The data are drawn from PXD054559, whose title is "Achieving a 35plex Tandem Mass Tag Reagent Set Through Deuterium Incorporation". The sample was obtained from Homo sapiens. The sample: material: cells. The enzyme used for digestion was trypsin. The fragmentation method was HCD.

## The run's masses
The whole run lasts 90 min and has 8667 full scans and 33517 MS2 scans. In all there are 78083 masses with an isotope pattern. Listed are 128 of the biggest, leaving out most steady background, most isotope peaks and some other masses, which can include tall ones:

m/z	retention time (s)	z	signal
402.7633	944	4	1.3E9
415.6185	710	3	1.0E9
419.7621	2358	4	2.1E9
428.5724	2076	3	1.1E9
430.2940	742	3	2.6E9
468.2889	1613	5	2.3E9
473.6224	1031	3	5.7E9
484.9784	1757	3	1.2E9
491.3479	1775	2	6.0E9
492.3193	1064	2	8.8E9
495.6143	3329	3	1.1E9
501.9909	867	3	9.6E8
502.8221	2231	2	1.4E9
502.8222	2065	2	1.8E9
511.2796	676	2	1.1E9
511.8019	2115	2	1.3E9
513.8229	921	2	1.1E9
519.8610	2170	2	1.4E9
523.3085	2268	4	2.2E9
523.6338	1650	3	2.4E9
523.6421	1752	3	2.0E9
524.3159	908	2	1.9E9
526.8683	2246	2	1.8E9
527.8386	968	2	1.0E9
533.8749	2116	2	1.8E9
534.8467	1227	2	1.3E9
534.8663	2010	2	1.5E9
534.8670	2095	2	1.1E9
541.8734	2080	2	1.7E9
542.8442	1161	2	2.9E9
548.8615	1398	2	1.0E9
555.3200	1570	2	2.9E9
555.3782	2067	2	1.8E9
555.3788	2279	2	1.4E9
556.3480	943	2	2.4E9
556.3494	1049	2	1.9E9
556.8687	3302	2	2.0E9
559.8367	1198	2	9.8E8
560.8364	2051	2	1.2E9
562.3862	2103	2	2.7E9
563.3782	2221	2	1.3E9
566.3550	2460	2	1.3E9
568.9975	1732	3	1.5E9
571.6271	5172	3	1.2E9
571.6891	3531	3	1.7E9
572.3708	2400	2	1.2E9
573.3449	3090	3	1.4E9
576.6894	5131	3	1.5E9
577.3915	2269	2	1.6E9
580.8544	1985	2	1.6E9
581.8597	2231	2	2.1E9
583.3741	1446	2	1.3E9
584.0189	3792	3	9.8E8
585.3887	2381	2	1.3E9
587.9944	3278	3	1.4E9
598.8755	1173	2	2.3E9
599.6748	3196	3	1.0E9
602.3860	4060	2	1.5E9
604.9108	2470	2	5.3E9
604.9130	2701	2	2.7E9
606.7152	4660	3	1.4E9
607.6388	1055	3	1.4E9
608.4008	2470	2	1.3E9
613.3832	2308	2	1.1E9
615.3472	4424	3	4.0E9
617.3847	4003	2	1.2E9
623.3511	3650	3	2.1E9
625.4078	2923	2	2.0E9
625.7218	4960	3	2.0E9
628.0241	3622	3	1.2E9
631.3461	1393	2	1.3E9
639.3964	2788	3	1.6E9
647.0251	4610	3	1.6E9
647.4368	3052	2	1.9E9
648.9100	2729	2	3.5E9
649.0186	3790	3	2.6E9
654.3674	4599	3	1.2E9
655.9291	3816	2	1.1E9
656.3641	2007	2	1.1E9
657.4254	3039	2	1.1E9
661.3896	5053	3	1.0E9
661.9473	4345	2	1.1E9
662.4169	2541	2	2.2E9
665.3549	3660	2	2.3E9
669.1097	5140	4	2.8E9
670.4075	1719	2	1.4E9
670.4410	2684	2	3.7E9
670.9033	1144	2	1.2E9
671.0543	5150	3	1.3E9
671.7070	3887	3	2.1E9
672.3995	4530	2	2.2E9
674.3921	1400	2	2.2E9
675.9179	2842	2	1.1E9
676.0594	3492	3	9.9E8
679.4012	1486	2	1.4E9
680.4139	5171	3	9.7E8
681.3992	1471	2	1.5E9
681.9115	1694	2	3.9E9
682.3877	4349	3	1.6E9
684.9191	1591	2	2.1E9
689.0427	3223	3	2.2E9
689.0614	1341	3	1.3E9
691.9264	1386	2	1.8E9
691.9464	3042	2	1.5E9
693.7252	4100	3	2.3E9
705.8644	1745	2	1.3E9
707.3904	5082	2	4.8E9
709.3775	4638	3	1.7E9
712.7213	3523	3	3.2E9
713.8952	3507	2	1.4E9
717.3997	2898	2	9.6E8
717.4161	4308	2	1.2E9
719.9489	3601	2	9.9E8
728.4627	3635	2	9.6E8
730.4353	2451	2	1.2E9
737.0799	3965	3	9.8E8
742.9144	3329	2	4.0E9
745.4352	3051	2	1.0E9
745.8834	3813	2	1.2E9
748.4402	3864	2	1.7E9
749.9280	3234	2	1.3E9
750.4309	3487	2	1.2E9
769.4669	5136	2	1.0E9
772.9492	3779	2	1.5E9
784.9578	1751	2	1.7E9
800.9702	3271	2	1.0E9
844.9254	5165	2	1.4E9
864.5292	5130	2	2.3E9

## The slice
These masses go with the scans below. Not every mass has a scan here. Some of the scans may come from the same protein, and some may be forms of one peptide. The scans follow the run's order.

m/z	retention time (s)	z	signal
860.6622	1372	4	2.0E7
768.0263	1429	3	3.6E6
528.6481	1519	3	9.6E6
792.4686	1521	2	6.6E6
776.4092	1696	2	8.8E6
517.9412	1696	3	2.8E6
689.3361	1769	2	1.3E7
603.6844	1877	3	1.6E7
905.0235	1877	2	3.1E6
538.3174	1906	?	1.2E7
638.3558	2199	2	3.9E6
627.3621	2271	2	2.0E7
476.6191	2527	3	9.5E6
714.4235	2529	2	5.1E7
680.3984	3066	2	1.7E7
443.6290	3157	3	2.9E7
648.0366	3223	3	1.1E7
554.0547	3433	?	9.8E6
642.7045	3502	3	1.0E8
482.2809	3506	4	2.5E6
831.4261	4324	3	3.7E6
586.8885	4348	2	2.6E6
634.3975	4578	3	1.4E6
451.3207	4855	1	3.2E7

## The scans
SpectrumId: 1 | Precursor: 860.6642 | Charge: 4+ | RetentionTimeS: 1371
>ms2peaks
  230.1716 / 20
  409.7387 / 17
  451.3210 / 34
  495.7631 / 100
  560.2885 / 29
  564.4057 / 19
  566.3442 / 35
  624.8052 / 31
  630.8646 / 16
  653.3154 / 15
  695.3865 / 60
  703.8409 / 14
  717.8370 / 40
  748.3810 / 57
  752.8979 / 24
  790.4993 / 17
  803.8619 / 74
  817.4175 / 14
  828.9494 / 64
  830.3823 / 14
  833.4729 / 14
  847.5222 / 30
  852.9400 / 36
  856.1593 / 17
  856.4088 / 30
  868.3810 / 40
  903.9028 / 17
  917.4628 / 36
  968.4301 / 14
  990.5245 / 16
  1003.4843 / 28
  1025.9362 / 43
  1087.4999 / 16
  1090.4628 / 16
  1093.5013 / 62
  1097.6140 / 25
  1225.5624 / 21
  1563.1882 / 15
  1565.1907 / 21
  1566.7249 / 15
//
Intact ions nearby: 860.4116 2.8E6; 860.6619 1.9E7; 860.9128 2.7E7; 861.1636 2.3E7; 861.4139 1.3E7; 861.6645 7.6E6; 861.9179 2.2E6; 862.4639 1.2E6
Proposed peptide: (tmtpro)-VREEGDEEGEGDEAEDEEQRGPELK(tmtpro) (0.99)
Fragment annotation: 409.7387 b4 2+, 451.3210 y1, 495.7631 b6 2+, 560.2885 b7 2+, 564.4057 y2, 566.3442 y7 2+, 624.8052 b8 2+, 630.8646 y8 2+, 653.3154 b9 2+, 695.3865 y9 2+, 717.8370 b10 2+, 752.8979 y10 2+, 790.4993 y4, 803.8619 b12 2+, 817.4175 y11 2+, 847.5222 y5, 852.9400 y12 2+, 856.1593 precursor-H2O 4+, 856.4088 precursor-NH3 4+, 868.3810 b13 2+, 903.9028 b14 2+, 917.4628 y13 2+, 968.4301 b15 2+, 990.5245 b6, 1003.4843 y15 2+, 1025.9362 b16 2+, 1090.4628 b17 2+, 1225.5624 y19 2+

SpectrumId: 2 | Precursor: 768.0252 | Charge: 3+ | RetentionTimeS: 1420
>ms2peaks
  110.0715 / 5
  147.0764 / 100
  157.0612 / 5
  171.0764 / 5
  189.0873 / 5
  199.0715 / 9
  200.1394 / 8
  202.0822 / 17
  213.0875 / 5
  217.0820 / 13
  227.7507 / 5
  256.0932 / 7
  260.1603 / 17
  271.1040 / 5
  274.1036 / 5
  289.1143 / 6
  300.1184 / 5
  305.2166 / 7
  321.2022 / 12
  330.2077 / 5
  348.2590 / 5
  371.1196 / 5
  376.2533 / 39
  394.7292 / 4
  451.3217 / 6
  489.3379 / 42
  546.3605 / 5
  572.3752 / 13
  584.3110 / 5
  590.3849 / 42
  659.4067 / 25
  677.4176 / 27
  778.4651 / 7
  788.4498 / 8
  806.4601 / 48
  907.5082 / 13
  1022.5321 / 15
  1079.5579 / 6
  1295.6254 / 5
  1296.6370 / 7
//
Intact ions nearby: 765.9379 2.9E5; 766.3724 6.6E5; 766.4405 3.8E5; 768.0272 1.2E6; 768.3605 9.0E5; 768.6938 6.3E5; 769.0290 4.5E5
Proposed peptide: (tmtpro)-ALTSETN(deam)GTDSNGSNSSNIQ (0.99)
Fragment annotation: 147.0764 y1, 171.0764 int. TS-H2O, 189.0873 int. TS, 199.0715 int. SE-H2O, 202.0822 int. SN, 217.0820 int. SE, 256.0932 int. TN(deam)G-H2O, 260.1603 y2, 271.1040 int. SNS-H2O, 274.1036 int. TN(deam)G, 289.1143 int. SNS, 305.2166 tag ion, 348.2590 a1, 376.2533 b1, 489.3379 b2, 572.3752 b3-H2O, 590.3849 b3, 659.4067 b4-H2O, 677.4176 b4, 778.4651 a5, 788.4498 b5-H2O, 806.4601 b5, 907.5082 b6, 1022.5321 b7, 1079.5579 b8, 1295.6254 b10, 1296.6370 b10 13C

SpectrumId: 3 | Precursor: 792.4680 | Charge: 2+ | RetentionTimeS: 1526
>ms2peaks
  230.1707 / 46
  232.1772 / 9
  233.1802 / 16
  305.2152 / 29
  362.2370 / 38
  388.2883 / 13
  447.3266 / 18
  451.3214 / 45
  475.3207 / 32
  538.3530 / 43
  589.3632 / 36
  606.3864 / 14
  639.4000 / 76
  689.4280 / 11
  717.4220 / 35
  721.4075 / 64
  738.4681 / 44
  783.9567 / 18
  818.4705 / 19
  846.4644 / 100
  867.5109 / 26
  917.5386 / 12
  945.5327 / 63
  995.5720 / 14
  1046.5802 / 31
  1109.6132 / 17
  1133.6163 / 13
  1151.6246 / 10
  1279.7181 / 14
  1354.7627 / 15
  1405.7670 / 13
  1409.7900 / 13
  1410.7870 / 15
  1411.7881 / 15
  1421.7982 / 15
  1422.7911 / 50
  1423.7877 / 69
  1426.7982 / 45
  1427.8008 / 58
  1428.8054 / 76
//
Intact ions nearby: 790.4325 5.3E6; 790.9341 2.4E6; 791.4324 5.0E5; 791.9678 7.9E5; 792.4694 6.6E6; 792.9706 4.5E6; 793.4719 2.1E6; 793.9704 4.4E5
Proposed peptide: (tmtpro)-GLNQEVTSK(tmtpro) (0.99)
Fragment annotation: 305.2152 tag ion, 362.2370 b1, 447.3266 a2, 451.3214 y1, 475.3207 b2, 538.3530 y2, 589.3632 b3, 639.4000 y3, 689.4280 a4, 717.4220 b4, 738.4681 y4, 783.9567 precursor-NH3 2+, 818.4705 a5, 846.4644 b5, 867.5109 y5, 917.5386 a6, 945.5327 b6, 995.5720 y6, 1046.5802 b7, 1109.6132 y7, 1133.6163 b8

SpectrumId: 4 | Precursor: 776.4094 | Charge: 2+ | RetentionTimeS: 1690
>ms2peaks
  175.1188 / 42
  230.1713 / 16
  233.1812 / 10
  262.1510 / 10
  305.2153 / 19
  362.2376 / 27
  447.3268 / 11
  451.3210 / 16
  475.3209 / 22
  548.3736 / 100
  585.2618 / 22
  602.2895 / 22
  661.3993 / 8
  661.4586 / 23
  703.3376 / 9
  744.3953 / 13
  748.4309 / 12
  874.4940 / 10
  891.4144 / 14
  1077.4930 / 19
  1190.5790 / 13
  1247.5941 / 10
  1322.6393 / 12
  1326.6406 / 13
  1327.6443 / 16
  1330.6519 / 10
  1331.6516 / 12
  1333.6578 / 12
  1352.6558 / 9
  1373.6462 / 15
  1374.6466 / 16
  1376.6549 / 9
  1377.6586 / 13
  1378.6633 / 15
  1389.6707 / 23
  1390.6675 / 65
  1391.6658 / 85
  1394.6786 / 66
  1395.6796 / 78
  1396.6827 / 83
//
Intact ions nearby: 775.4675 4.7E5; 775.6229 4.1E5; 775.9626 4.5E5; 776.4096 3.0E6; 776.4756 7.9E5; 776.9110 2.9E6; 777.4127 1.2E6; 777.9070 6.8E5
Proposed peptide: (tmtpro)-GIWSTTPSNER (0.99)
Fragment annotation: 175.1188 y1, 305.2153 tag ion, 362.2376 b1, 447.3268 a2, 475.3209 b2, 585.2618 y5-NH3, 602.2895 y5, 661.3993 b3, 703.3376 y6, 748.4309 b4, 891.4144 y8, 1077.4930 y9, 1190.5790 y10

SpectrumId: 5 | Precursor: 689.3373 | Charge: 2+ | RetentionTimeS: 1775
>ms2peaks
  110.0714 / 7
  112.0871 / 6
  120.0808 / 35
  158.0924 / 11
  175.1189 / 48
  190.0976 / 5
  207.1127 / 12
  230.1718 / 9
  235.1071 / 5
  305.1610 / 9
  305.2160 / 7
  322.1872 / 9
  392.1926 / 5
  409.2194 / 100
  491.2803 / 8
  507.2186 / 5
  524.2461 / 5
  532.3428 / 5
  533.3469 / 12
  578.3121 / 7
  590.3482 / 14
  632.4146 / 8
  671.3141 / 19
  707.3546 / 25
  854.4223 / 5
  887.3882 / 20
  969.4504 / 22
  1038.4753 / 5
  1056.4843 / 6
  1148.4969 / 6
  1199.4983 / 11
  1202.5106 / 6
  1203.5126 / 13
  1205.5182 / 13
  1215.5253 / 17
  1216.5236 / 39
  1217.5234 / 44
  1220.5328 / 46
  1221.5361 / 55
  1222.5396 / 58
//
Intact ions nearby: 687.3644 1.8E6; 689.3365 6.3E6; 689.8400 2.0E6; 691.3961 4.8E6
Proposed peptide: (tmtpro)-GESEFDSFR (0.99)
Fragment annotation: 112.0871 imm R-NH3, 120.0808 imm F, 158.0924 y1-NH3, 175.1189 y1, 207.1127 int. SF-CO, 235.1071 int. SF, 305.1610 y2-NH3, 305.2160 tag ion, 322.1872 y2, 392.1926 y3-NH3, 409.2194 y3, 491.2803 b2, 507.2186 y4-NH3, 524.2461 y4, 578.3121 b3, 671.3141 y5, 707.3546 b4, 854.4223 b5, 887.3882 y7, 969.4504 b6, 1038.4753 b7-H2O, 1056.4843 b7

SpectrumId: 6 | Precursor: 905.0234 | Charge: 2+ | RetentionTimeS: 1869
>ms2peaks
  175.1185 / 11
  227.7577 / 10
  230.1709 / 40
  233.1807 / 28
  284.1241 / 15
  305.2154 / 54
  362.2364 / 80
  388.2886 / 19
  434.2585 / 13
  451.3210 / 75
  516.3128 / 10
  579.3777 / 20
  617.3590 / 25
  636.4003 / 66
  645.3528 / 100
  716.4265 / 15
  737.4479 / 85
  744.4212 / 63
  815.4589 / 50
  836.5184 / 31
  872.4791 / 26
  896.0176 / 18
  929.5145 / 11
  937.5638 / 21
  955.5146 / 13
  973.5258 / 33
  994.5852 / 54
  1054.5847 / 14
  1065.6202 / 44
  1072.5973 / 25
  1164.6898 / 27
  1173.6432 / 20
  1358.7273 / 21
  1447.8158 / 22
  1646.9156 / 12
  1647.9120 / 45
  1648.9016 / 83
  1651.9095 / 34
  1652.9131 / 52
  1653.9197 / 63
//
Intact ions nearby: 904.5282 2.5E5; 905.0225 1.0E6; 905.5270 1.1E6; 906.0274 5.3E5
Proposed peptide: (tmtpro)-GPGEVAGTVTGQK(tmtpro) (0.99)
Fragment annotation: 284.1241 int. PGE, 305.2154 tag ion, 362.2364 b1, 451.3210 y1, 516.3128 b3, 579.3777 y2, 617.3590 a4, 636.4003 y3, 645.3528 b4, 716.4265 a5, 737.4479 y4, 744.4212 b5, 815.4589 b6, 836.5184 y5, 872.4791 b7, 896.0176 precursor-H2O 2+, 937.5638 y6, 955.5146 b8-H2O, 973.5258 b8, 994.5852 y7, 1054.5847 b9-H2O, 1065.6202 y8, 1072.5973 b9, 1164.6898 y9, 1173.6432 b10, 1358.7273 b12, 1447.8158 y12

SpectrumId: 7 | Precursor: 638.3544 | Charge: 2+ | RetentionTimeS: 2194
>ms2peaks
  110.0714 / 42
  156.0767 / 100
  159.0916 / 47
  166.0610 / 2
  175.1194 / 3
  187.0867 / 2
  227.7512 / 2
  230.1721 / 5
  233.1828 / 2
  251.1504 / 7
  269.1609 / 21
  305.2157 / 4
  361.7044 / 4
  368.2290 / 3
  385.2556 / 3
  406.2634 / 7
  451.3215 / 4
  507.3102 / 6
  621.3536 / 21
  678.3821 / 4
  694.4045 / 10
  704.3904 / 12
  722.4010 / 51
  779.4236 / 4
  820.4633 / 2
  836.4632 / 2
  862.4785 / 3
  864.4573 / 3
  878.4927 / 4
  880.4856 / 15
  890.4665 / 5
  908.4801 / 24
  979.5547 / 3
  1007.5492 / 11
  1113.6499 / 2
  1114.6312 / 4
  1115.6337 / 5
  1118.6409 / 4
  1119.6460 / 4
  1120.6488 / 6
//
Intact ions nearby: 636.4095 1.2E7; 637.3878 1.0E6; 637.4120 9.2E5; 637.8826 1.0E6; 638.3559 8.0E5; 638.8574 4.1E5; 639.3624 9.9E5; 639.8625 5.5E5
Proposed peptide: (tmtpro)-TTNTWVLH (0.99)
Fragment annotation: 110.0714 imm H, 156.0767 y1, 159.0916 imm W, 251.1504 y2-H2O, 269.1609 y2, 305.2157 tag ion, 368.2290 y3, 406.2634 b1, 507.3102 b2, 621.3536 b3, 694.4045 a4, 704.3904 b4-H2O, 722.4010 b4, 880.4856 a5, 890.4665 b5-H2O, 908.4801 b5, 979.5547 a6, 1007.5492 b6

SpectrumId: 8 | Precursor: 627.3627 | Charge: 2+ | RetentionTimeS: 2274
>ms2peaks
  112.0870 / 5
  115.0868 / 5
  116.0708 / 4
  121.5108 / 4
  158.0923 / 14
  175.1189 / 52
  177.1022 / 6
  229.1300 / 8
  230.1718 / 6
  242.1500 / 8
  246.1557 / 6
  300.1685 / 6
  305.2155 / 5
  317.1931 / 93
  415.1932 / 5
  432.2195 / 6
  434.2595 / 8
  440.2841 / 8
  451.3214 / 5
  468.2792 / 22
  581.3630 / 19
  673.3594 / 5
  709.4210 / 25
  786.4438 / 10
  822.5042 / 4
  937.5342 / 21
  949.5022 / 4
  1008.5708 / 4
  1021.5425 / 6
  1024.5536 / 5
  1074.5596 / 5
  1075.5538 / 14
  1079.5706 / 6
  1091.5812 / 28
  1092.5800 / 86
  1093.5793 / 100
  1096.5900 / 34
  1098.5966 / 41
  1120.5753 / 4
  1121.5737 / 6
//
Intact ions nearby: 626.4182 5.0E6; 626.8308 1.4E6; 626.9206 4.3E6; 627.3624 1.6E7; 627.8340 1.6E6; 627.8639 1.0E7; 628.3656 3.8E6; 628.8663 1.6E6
Proposed peptide: (tmtpro)-YLQLDAAR (0.99)
Fragment annotation: 112.0870 imm R-NH3, 158.0923 y1-NH3, 175.1189 y1, 229.1300 y2-NH3, 242.1500 int. LQ, 246.1557 y2, 300.1685 y3-NH3, 305.2155 tag ion, 317.1931 y3, 415.1932 y4-NH3, 432.2195 y4, 440.2841 a1, 468.2792 b1, 581.3630 b2, 673.3594 y6, 709.4210 b3, 786.4438 y7, 822.5042 b4, 937.5342 b5, 1008.5708 b6

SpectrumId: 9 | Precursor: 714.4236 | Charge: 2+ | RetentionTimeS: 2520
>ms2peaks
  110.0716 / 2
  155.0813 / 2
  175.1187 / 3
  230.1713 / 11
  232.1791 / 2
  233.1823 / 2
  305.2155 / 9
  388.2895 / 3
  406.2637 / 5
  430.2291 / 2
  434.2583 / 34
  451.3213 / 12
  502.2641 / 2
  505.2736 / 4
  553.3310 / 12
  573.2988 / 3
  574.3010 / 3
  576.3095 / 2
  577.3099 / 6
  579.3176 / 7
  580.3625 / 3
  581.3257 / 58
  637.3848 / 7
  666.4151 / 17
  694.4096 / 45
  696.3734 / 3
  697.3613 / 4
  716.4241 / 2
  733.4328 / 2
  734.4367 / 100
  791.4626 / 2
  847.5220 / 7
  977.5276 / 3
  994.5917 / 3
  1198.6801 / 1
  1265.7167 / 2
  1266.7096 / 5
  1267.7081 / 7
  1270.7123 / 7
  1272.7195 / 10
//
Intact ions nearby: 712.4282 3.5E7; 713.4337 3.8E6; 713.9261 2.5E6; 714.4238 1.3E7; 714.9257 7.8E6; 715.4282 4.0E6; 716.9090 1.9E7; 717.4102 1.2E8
Proposed peptide: (tmtpro)-EFIPGEK(tmtpro) (0.99)
Fragment annotation: 155.0813 int. PG, 305.2155 tag ion, 406.2637 a1, 434.2583 b1, 451.3213 y1, 553.3310 a2, 580.3625 y2, 581.3257 b2, 637.3848 y3, 666.4151 a3, 694.4096 b3, 716.4241 y4-H2O, 734.4367 y4, 791.4626 b4, 847.5220 y5, 977.5276 b6, 994.5917 y6

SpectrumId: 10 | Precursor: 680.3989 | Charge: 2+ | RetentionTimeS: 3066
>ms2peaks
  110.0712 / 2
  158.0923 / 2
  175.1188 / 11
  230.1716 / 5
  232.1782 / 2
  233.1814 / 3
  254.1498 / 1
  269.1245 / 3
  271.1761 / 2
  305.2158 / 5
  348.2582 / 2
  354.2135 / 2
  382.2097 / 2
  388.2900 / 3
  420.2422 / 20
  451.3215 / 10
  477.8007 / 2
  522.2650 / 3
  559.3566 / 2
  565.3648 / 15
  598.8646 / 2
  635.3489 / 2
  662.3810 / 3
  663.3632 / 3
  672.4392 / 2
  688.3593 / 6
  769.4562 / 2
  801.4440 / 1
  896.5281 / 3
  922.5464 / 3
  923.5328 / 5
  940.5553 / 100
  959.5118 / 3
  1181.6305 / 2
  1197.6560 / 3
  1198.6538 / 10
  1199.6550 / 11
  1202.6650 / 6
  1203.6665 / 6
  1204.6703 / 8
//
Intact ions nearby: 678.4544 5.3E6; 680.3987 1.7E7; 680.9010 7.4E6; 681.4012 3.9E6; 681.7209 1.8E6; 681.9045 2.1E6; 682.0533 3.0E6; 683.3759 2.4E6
Proposed peptide: (tmtpro)-DPGNLGTILR (0.99)
Fragment annotation: 158.0923 y1-NH3, 175.1188 y1, 269.1245 int. PGN, 271.1761 y2-NH3, 305.2158 tag ion, 382.2097 int. PGNL, 420.2422 b1, 559.3566 y5, 672.4392 y6, 688.3593 b4, 769.4562 y7-NH3, 801.4440 b5, 922.5464 y9-H2O, 923.5328 y9-NH3, 940.5553 y9, 959.5118 b7

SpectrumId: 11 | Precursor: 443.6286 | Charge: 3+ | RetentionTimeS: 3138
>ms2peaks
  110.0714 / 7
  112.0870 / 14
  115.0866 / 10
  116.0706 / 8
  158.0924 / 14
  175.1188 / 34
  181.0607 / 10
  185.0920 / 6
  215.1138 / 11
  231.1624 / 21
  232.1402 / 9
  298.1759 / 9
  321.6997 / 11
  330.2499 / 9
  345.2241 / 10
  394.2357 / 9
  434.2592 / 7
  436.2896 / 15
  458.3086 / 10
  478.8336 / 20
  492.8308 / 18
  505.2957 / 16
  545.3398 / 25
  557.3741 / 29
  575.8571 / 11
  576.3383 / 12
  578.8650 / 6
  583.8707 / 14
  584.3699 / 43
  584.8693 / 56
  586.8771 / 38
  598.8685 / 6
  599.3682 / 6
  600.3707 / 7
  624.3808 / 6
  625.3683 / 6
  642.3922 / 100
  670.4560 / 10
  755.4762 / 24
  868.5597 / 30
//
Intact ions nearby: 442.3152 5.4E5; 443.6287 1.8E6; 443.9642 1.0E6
Proposed peptide: (tmtpro)-RLLPSLIGR (0.99)
Fragment annotation: 112.0870 imm R-NH3, 158.0924 y1-NH3, 175.1188 y1, 185.0920 int. PS, 215.1138 y2-NH3, 231.1624 b1 2+, 232.1402 y2, 298.1759 int. LPS, 321.6997 y6 2+, 345.2241 y3, 436.2896 b5 2+, 458.3086 y4, 492.8308 b6 2+, 545.3398 y5, 557.3741 b2-NH3, 624.3808 y6-H2O, 625.3683 y6-NH3, 642.3922 y6, 670.4560 b3-NH3, 755.4762 y7, 868.5597 y8

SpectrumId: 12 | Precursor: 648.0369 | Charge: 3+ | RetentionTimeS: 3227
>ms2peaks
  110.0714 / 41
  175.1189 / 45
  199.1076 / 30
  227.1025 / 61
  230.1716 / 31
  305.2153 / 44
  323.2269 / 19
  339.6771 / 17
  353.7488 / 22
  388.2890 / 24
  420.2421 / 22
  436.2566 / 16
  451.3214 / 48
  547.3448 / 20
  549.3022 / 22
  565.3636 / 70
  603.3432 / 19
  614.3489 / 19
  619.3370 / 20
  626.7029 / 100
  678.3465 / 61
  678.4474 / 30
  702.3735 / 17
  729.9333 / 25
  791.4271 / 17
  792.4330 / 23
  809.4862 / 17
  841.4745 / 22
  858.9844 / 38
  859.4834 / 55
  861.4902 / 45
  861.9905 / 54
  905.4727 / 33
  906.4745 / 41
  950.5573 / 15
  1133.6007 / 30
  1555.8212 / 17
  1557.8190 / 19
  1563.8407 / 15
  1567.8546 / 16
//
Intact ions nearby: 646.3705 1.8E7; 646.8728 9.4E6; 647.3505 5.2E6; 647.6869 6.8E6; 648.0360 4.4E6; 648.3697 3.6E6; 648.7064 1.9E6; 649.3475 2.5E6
Proposed peptide: (tmtpro)-DAQM(ox)LIEDVK(tmtpro)R (0.90)
Fragment annotation: 175.1189 y1, 305.2153 tag ion, 353.7488 y3 2+, 420.2421 b1, 619.3370 b3, 626.7029 precursor-CH4SO 3+, 702.3735 b4-CH4SO, 950.5573 y5

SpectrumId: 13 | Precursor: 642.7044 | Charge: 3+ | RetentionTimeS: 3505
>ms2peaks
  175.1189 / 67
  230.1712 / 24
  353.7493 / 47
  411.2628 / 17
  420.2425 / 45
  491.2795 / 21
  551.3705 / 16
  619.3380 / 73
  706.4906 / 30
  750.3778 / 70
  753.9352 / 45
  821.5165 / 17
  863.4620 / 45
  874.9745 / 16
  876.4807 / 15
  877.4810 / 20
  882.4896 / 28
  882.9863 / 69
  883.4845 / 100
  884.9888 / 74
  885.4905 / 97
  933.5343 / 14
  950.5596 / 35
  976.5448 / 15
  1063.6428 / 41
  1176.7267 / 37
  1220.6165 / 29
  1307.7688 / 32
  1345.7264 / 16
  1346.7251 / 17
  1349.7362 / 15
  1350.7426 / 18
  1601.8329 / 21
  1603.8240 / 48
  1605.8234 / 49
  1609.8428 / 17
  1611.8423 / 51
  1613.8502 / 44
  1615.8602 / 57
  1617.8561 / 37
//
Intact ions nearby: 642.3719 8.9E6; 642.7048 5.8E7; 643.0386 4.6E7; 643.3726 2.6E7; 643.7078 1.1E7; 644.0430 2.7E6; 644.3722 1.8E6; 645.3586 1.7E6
Relative to scan 12, this peptide measures about 16.00 Da lighter. Shared peaks include that scan's b1, b3, y1, y3 2+ and y5.
Proposed peptide: (tmtpro)-DAQMLIEDVK(tmtpro)R (0.99)
Fragment annotation: 175.1189 y1, 353.7493 y3 2+, 411.2628 y4 2+, 420.2425 b1, 491.2795 b2, 619.3380 b3, 706.4906 y3, 750.3778 b4, 753.9352 y10 2+, 821.5165 y4, 863.4620 b5, 933.5343 y5-NH3, 950.5596 y5, 976.5448 b6, 1063.6428 y6, 1176.7267 y7, 1220.6165 b8, 1307.7688 y8

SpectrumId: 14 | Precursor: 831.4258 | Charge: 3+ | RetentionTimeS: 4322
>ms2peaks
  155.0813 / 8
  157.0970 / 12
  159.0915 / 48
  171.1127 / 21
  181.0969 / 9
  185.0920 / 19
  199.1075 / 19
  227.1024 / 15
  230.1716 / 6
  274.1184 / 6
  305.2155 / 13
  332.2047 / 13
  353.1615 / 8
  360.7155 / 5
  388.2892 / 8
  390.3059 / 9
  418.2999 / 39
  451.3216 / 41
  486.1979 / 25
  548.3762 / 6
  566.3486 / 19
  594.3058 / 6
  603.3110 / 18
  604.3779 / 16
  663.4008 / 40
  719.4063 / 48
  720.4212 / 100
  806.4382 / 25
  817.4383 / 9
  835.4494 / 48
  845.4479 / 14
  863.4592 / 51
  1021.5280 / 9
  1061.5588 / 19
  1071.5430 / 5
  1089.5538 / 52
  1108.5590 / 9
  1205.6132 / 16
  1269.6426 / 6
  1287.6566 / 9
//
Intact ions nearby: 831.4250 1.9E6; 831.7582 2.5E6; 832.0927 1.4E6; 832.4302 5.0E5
Proposed peptide: (tmtpro)-LWDSGPEPTPSWDGPDK(tmtpro) (0.99)
Fragment annotation: 155.0813 int. GP, 157.0970 int. PS-CO, 159.0915 imm W, 171.1127 int. PT-CO, 181.0969 int. PT-H2O, 185.0920 int. PS, 199.1075 int. PT, 227.1024 int. PE, 274.1184 int. SW, 305.2155 tag ion, 332.2047 y3 2+, 360.7155 y4 2+, 390.3059 a1, 418.2999 b1, 451.3216 y1, 486.1979 int. PSWD, 566.3486 y2, 594.3058 y8-H2O 2+, 603.3110 y8 2+, 604.3779 b2, 663.4008 y3, 719.4063 b3, 720.4212 y4, 806.4382 b4, 817.4383 y5-H2O, 835.4494 y5, 845.4479 b5-H2O, 863.4592 b5, 1021.5280 y6, 1061.5588 a7, 1071.5430 b7-H2O, 1089.5538 b7, 1108.5590 y7, 1205.6132 y8, 1269.6426 b9-H2O, 1287.6566 b9

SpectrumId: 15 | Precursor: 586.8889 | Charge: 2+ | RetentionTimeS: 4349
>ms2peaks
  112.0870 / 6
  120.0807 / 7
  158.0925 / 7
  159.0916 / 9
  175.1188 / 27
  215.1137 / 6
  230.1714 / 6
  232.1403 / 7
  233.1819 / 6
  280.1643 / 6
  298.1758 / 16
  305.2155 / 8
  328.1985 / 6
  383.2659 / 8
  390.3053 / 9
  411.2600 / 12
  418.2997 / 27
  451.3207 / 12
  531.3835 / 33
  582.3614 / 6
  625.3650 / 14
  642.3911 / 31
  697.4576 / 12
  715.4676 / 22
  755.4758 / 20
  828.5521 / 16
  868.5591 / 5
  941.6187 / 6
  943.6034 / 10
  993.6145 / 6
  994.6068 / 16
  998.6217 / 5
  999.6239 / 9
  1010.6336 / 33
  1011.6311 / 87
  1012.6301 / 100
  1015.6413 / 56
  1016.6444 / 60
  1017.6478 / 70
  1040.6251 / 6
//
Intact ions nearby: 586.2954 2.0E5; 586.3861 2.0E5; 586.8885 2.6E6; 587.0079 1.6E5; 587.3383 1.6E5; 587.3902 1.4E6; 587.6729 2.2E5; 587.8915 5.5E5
Relative to scan 11, this peptide measures about 156.10 Da lighter. Recurring here: scan 11's y1, y2, y6 and y7.
Proposed peptide: (tmtpro)-LLPSLIGR (0.99)
Fragment annotation: 112.0870 imm R-NH3, 158.0925 y1-NH3, 175.1188 y1, 215.1137 y2-NH3, 232.1403 y2, 280.1643 int. LPS-H2O, 298.1758 int. LPS, 305.2155 tag ion, 328.1985 y3-NH3, 390.3053 a1, 411.2600 int. LPSL, 418.2997 b1, 531.3835 b2, 625.3650 y6-NH3, 642.3911 y6, 697.4576 b4-H2O, 715.4676 b4, 755.4758 y7, 828.5521 b5

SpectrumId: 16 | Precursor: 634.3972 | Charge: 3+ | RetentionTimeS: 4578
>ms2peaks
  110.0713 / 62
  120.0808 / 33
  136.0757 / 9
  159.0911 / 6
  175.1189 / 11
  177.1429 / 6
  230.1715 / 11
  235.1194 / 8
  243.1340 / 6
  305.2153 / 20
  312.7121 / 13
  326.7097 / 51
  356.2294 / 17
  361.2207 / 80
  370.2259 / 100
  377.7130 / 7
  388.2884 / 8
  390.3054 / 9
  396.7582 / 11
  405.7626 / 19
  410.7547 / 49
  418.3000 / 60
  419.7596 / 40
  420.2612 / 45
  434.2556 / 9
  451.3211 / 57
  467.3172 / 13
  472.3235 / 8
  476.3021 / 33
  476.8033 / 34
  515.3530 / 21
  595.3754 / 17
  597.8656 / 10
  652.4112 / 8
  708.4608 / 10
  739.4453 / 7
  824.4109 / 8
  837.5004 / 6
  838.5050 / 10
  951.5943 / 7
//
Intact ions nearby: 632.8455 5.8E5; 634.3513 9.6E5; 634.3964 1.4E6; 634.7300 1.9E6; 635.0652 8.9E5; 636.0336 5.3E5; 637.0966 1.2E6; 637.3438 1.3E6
Proposed peptide: ILLEGRRLISDALK(tmtpro) (0.25)
Fragment annotation: 370.2259 int. GRR, 410.7547 b7-H2O 2+, 419.7596 b7 2+, 451.3211 y1, 476.3021 b8 2+, 476.8033 b8 2+ 13C, 837.5004 y5, 838.5050 b7, 951.5943 b8

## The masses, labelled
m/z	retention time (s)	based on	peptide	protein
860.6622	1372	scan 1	(tmtpro)-VREEGDEEGEGDEAEDEEQRGPELK(tmtpro)	SUPT6H
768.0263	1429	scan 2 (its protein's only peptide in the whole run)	(tmtpro)-ALTSETN(deam)GTDSNGSNSSNIQ	PPP3CA (rests on one peptide)
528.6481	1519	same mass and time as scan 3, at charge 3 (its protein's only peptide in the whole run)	(tmtpro)-GLNQEVTSK(tmtpro)	CCDC32 (rests on one peptide)
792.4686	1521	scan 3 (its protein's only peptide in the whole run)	(tmtpro)-GLNQEVTSK(tmtpro)	CCDC32 (rests on one peptide)
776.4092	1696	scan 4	(tmtpro)-GIWSTTPSNER	YTHDC2
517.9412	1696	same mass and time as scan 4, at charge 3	(tmtpro)-GIWSTTPSNER	YTHDC2
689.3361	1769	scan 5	(tmtpro)-GESEFDSFR	YTHDC2
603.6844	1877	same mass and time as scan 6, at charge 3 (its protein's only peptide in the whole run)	(tmtpro)-GPGEVAGTVTGQK(tmtpro)	METTL3 (rests on one peptide)
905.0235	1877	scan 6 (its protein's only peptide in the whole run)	(tmtpro)-GPGEVAGTVTGQK(tmtpro)	METTL3 (rests on one peptide)
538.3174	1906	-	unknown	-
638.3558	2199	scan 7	(tmtpro)-TTNTWVLH	FAIM
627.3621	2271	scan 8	(tmtpro)-YLQLDAAR	RNF31
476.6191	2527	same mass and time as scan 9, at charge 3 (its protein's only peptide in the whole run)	(tmtpro)-EFIPGEK(tmtpro)	PAIP2B (rests on one peptide)
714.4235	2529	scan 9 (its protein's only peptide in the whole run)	(tmtpro)-EFIPGEK(tmtpro)	PAIP2B (rests on one peptide)
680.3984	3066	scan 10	(tmtpro)-DPGNLGTILR	MRM3
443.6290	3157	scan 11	(tmtpro)-RLLPSLIGR	RSL1D1
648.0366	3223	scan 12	(tmtpro)-DAQM(ox)LIEDVK(tmtpro)R	SUPT6H
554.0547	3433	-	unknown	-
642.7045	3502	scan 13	(tmtpro)-DAQMLIEDVK(tmtpro)R	SUPT6H
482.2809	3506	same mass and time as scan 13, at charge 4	(tmtpro)-DAQMLIEDVK(tmtpro)R	SUPT6H
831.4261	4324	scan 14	(tmtpro)-LWDSGPEPTPSWDGPDK(tmtpro)	RNF31
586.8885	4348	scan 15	(tmtpro)-LLPSLIGR	RSL1D1
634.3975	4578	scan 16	ILLEGRRLISDALK(tmtpro) (only a guess)	MRM3, if the peptide is right
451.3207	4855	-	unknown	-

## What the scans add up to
- Scans 1, 12 and 13: 2 peptides of Transcription elongation factor SPT6 (SUPT6H, Q7KZ85). These scans cover residues 492-516 and 856-866 of its 1726 residues.
- Scans 4 and 5: 2 peptides of 3'-5' RNA helicase YTHDC2 (YTHDC2, Q9H6S0). These scans cover residues 182-190 and 1308-1318 of its 1430 residues.
- Scans 8 and 14: 2 peptides of E3 ubiquitin-protein ligase RNF31 (RNF31, Q96EP0). These scans cover residues 48-55 and 624-640 of its 1072 residues.
- Scans 11 and 15: 2 peptides of Ribosomal L1 domain-containing protein 1 (RSL1D1, O76021). These scans cover residues 163-171 of its 490 residues.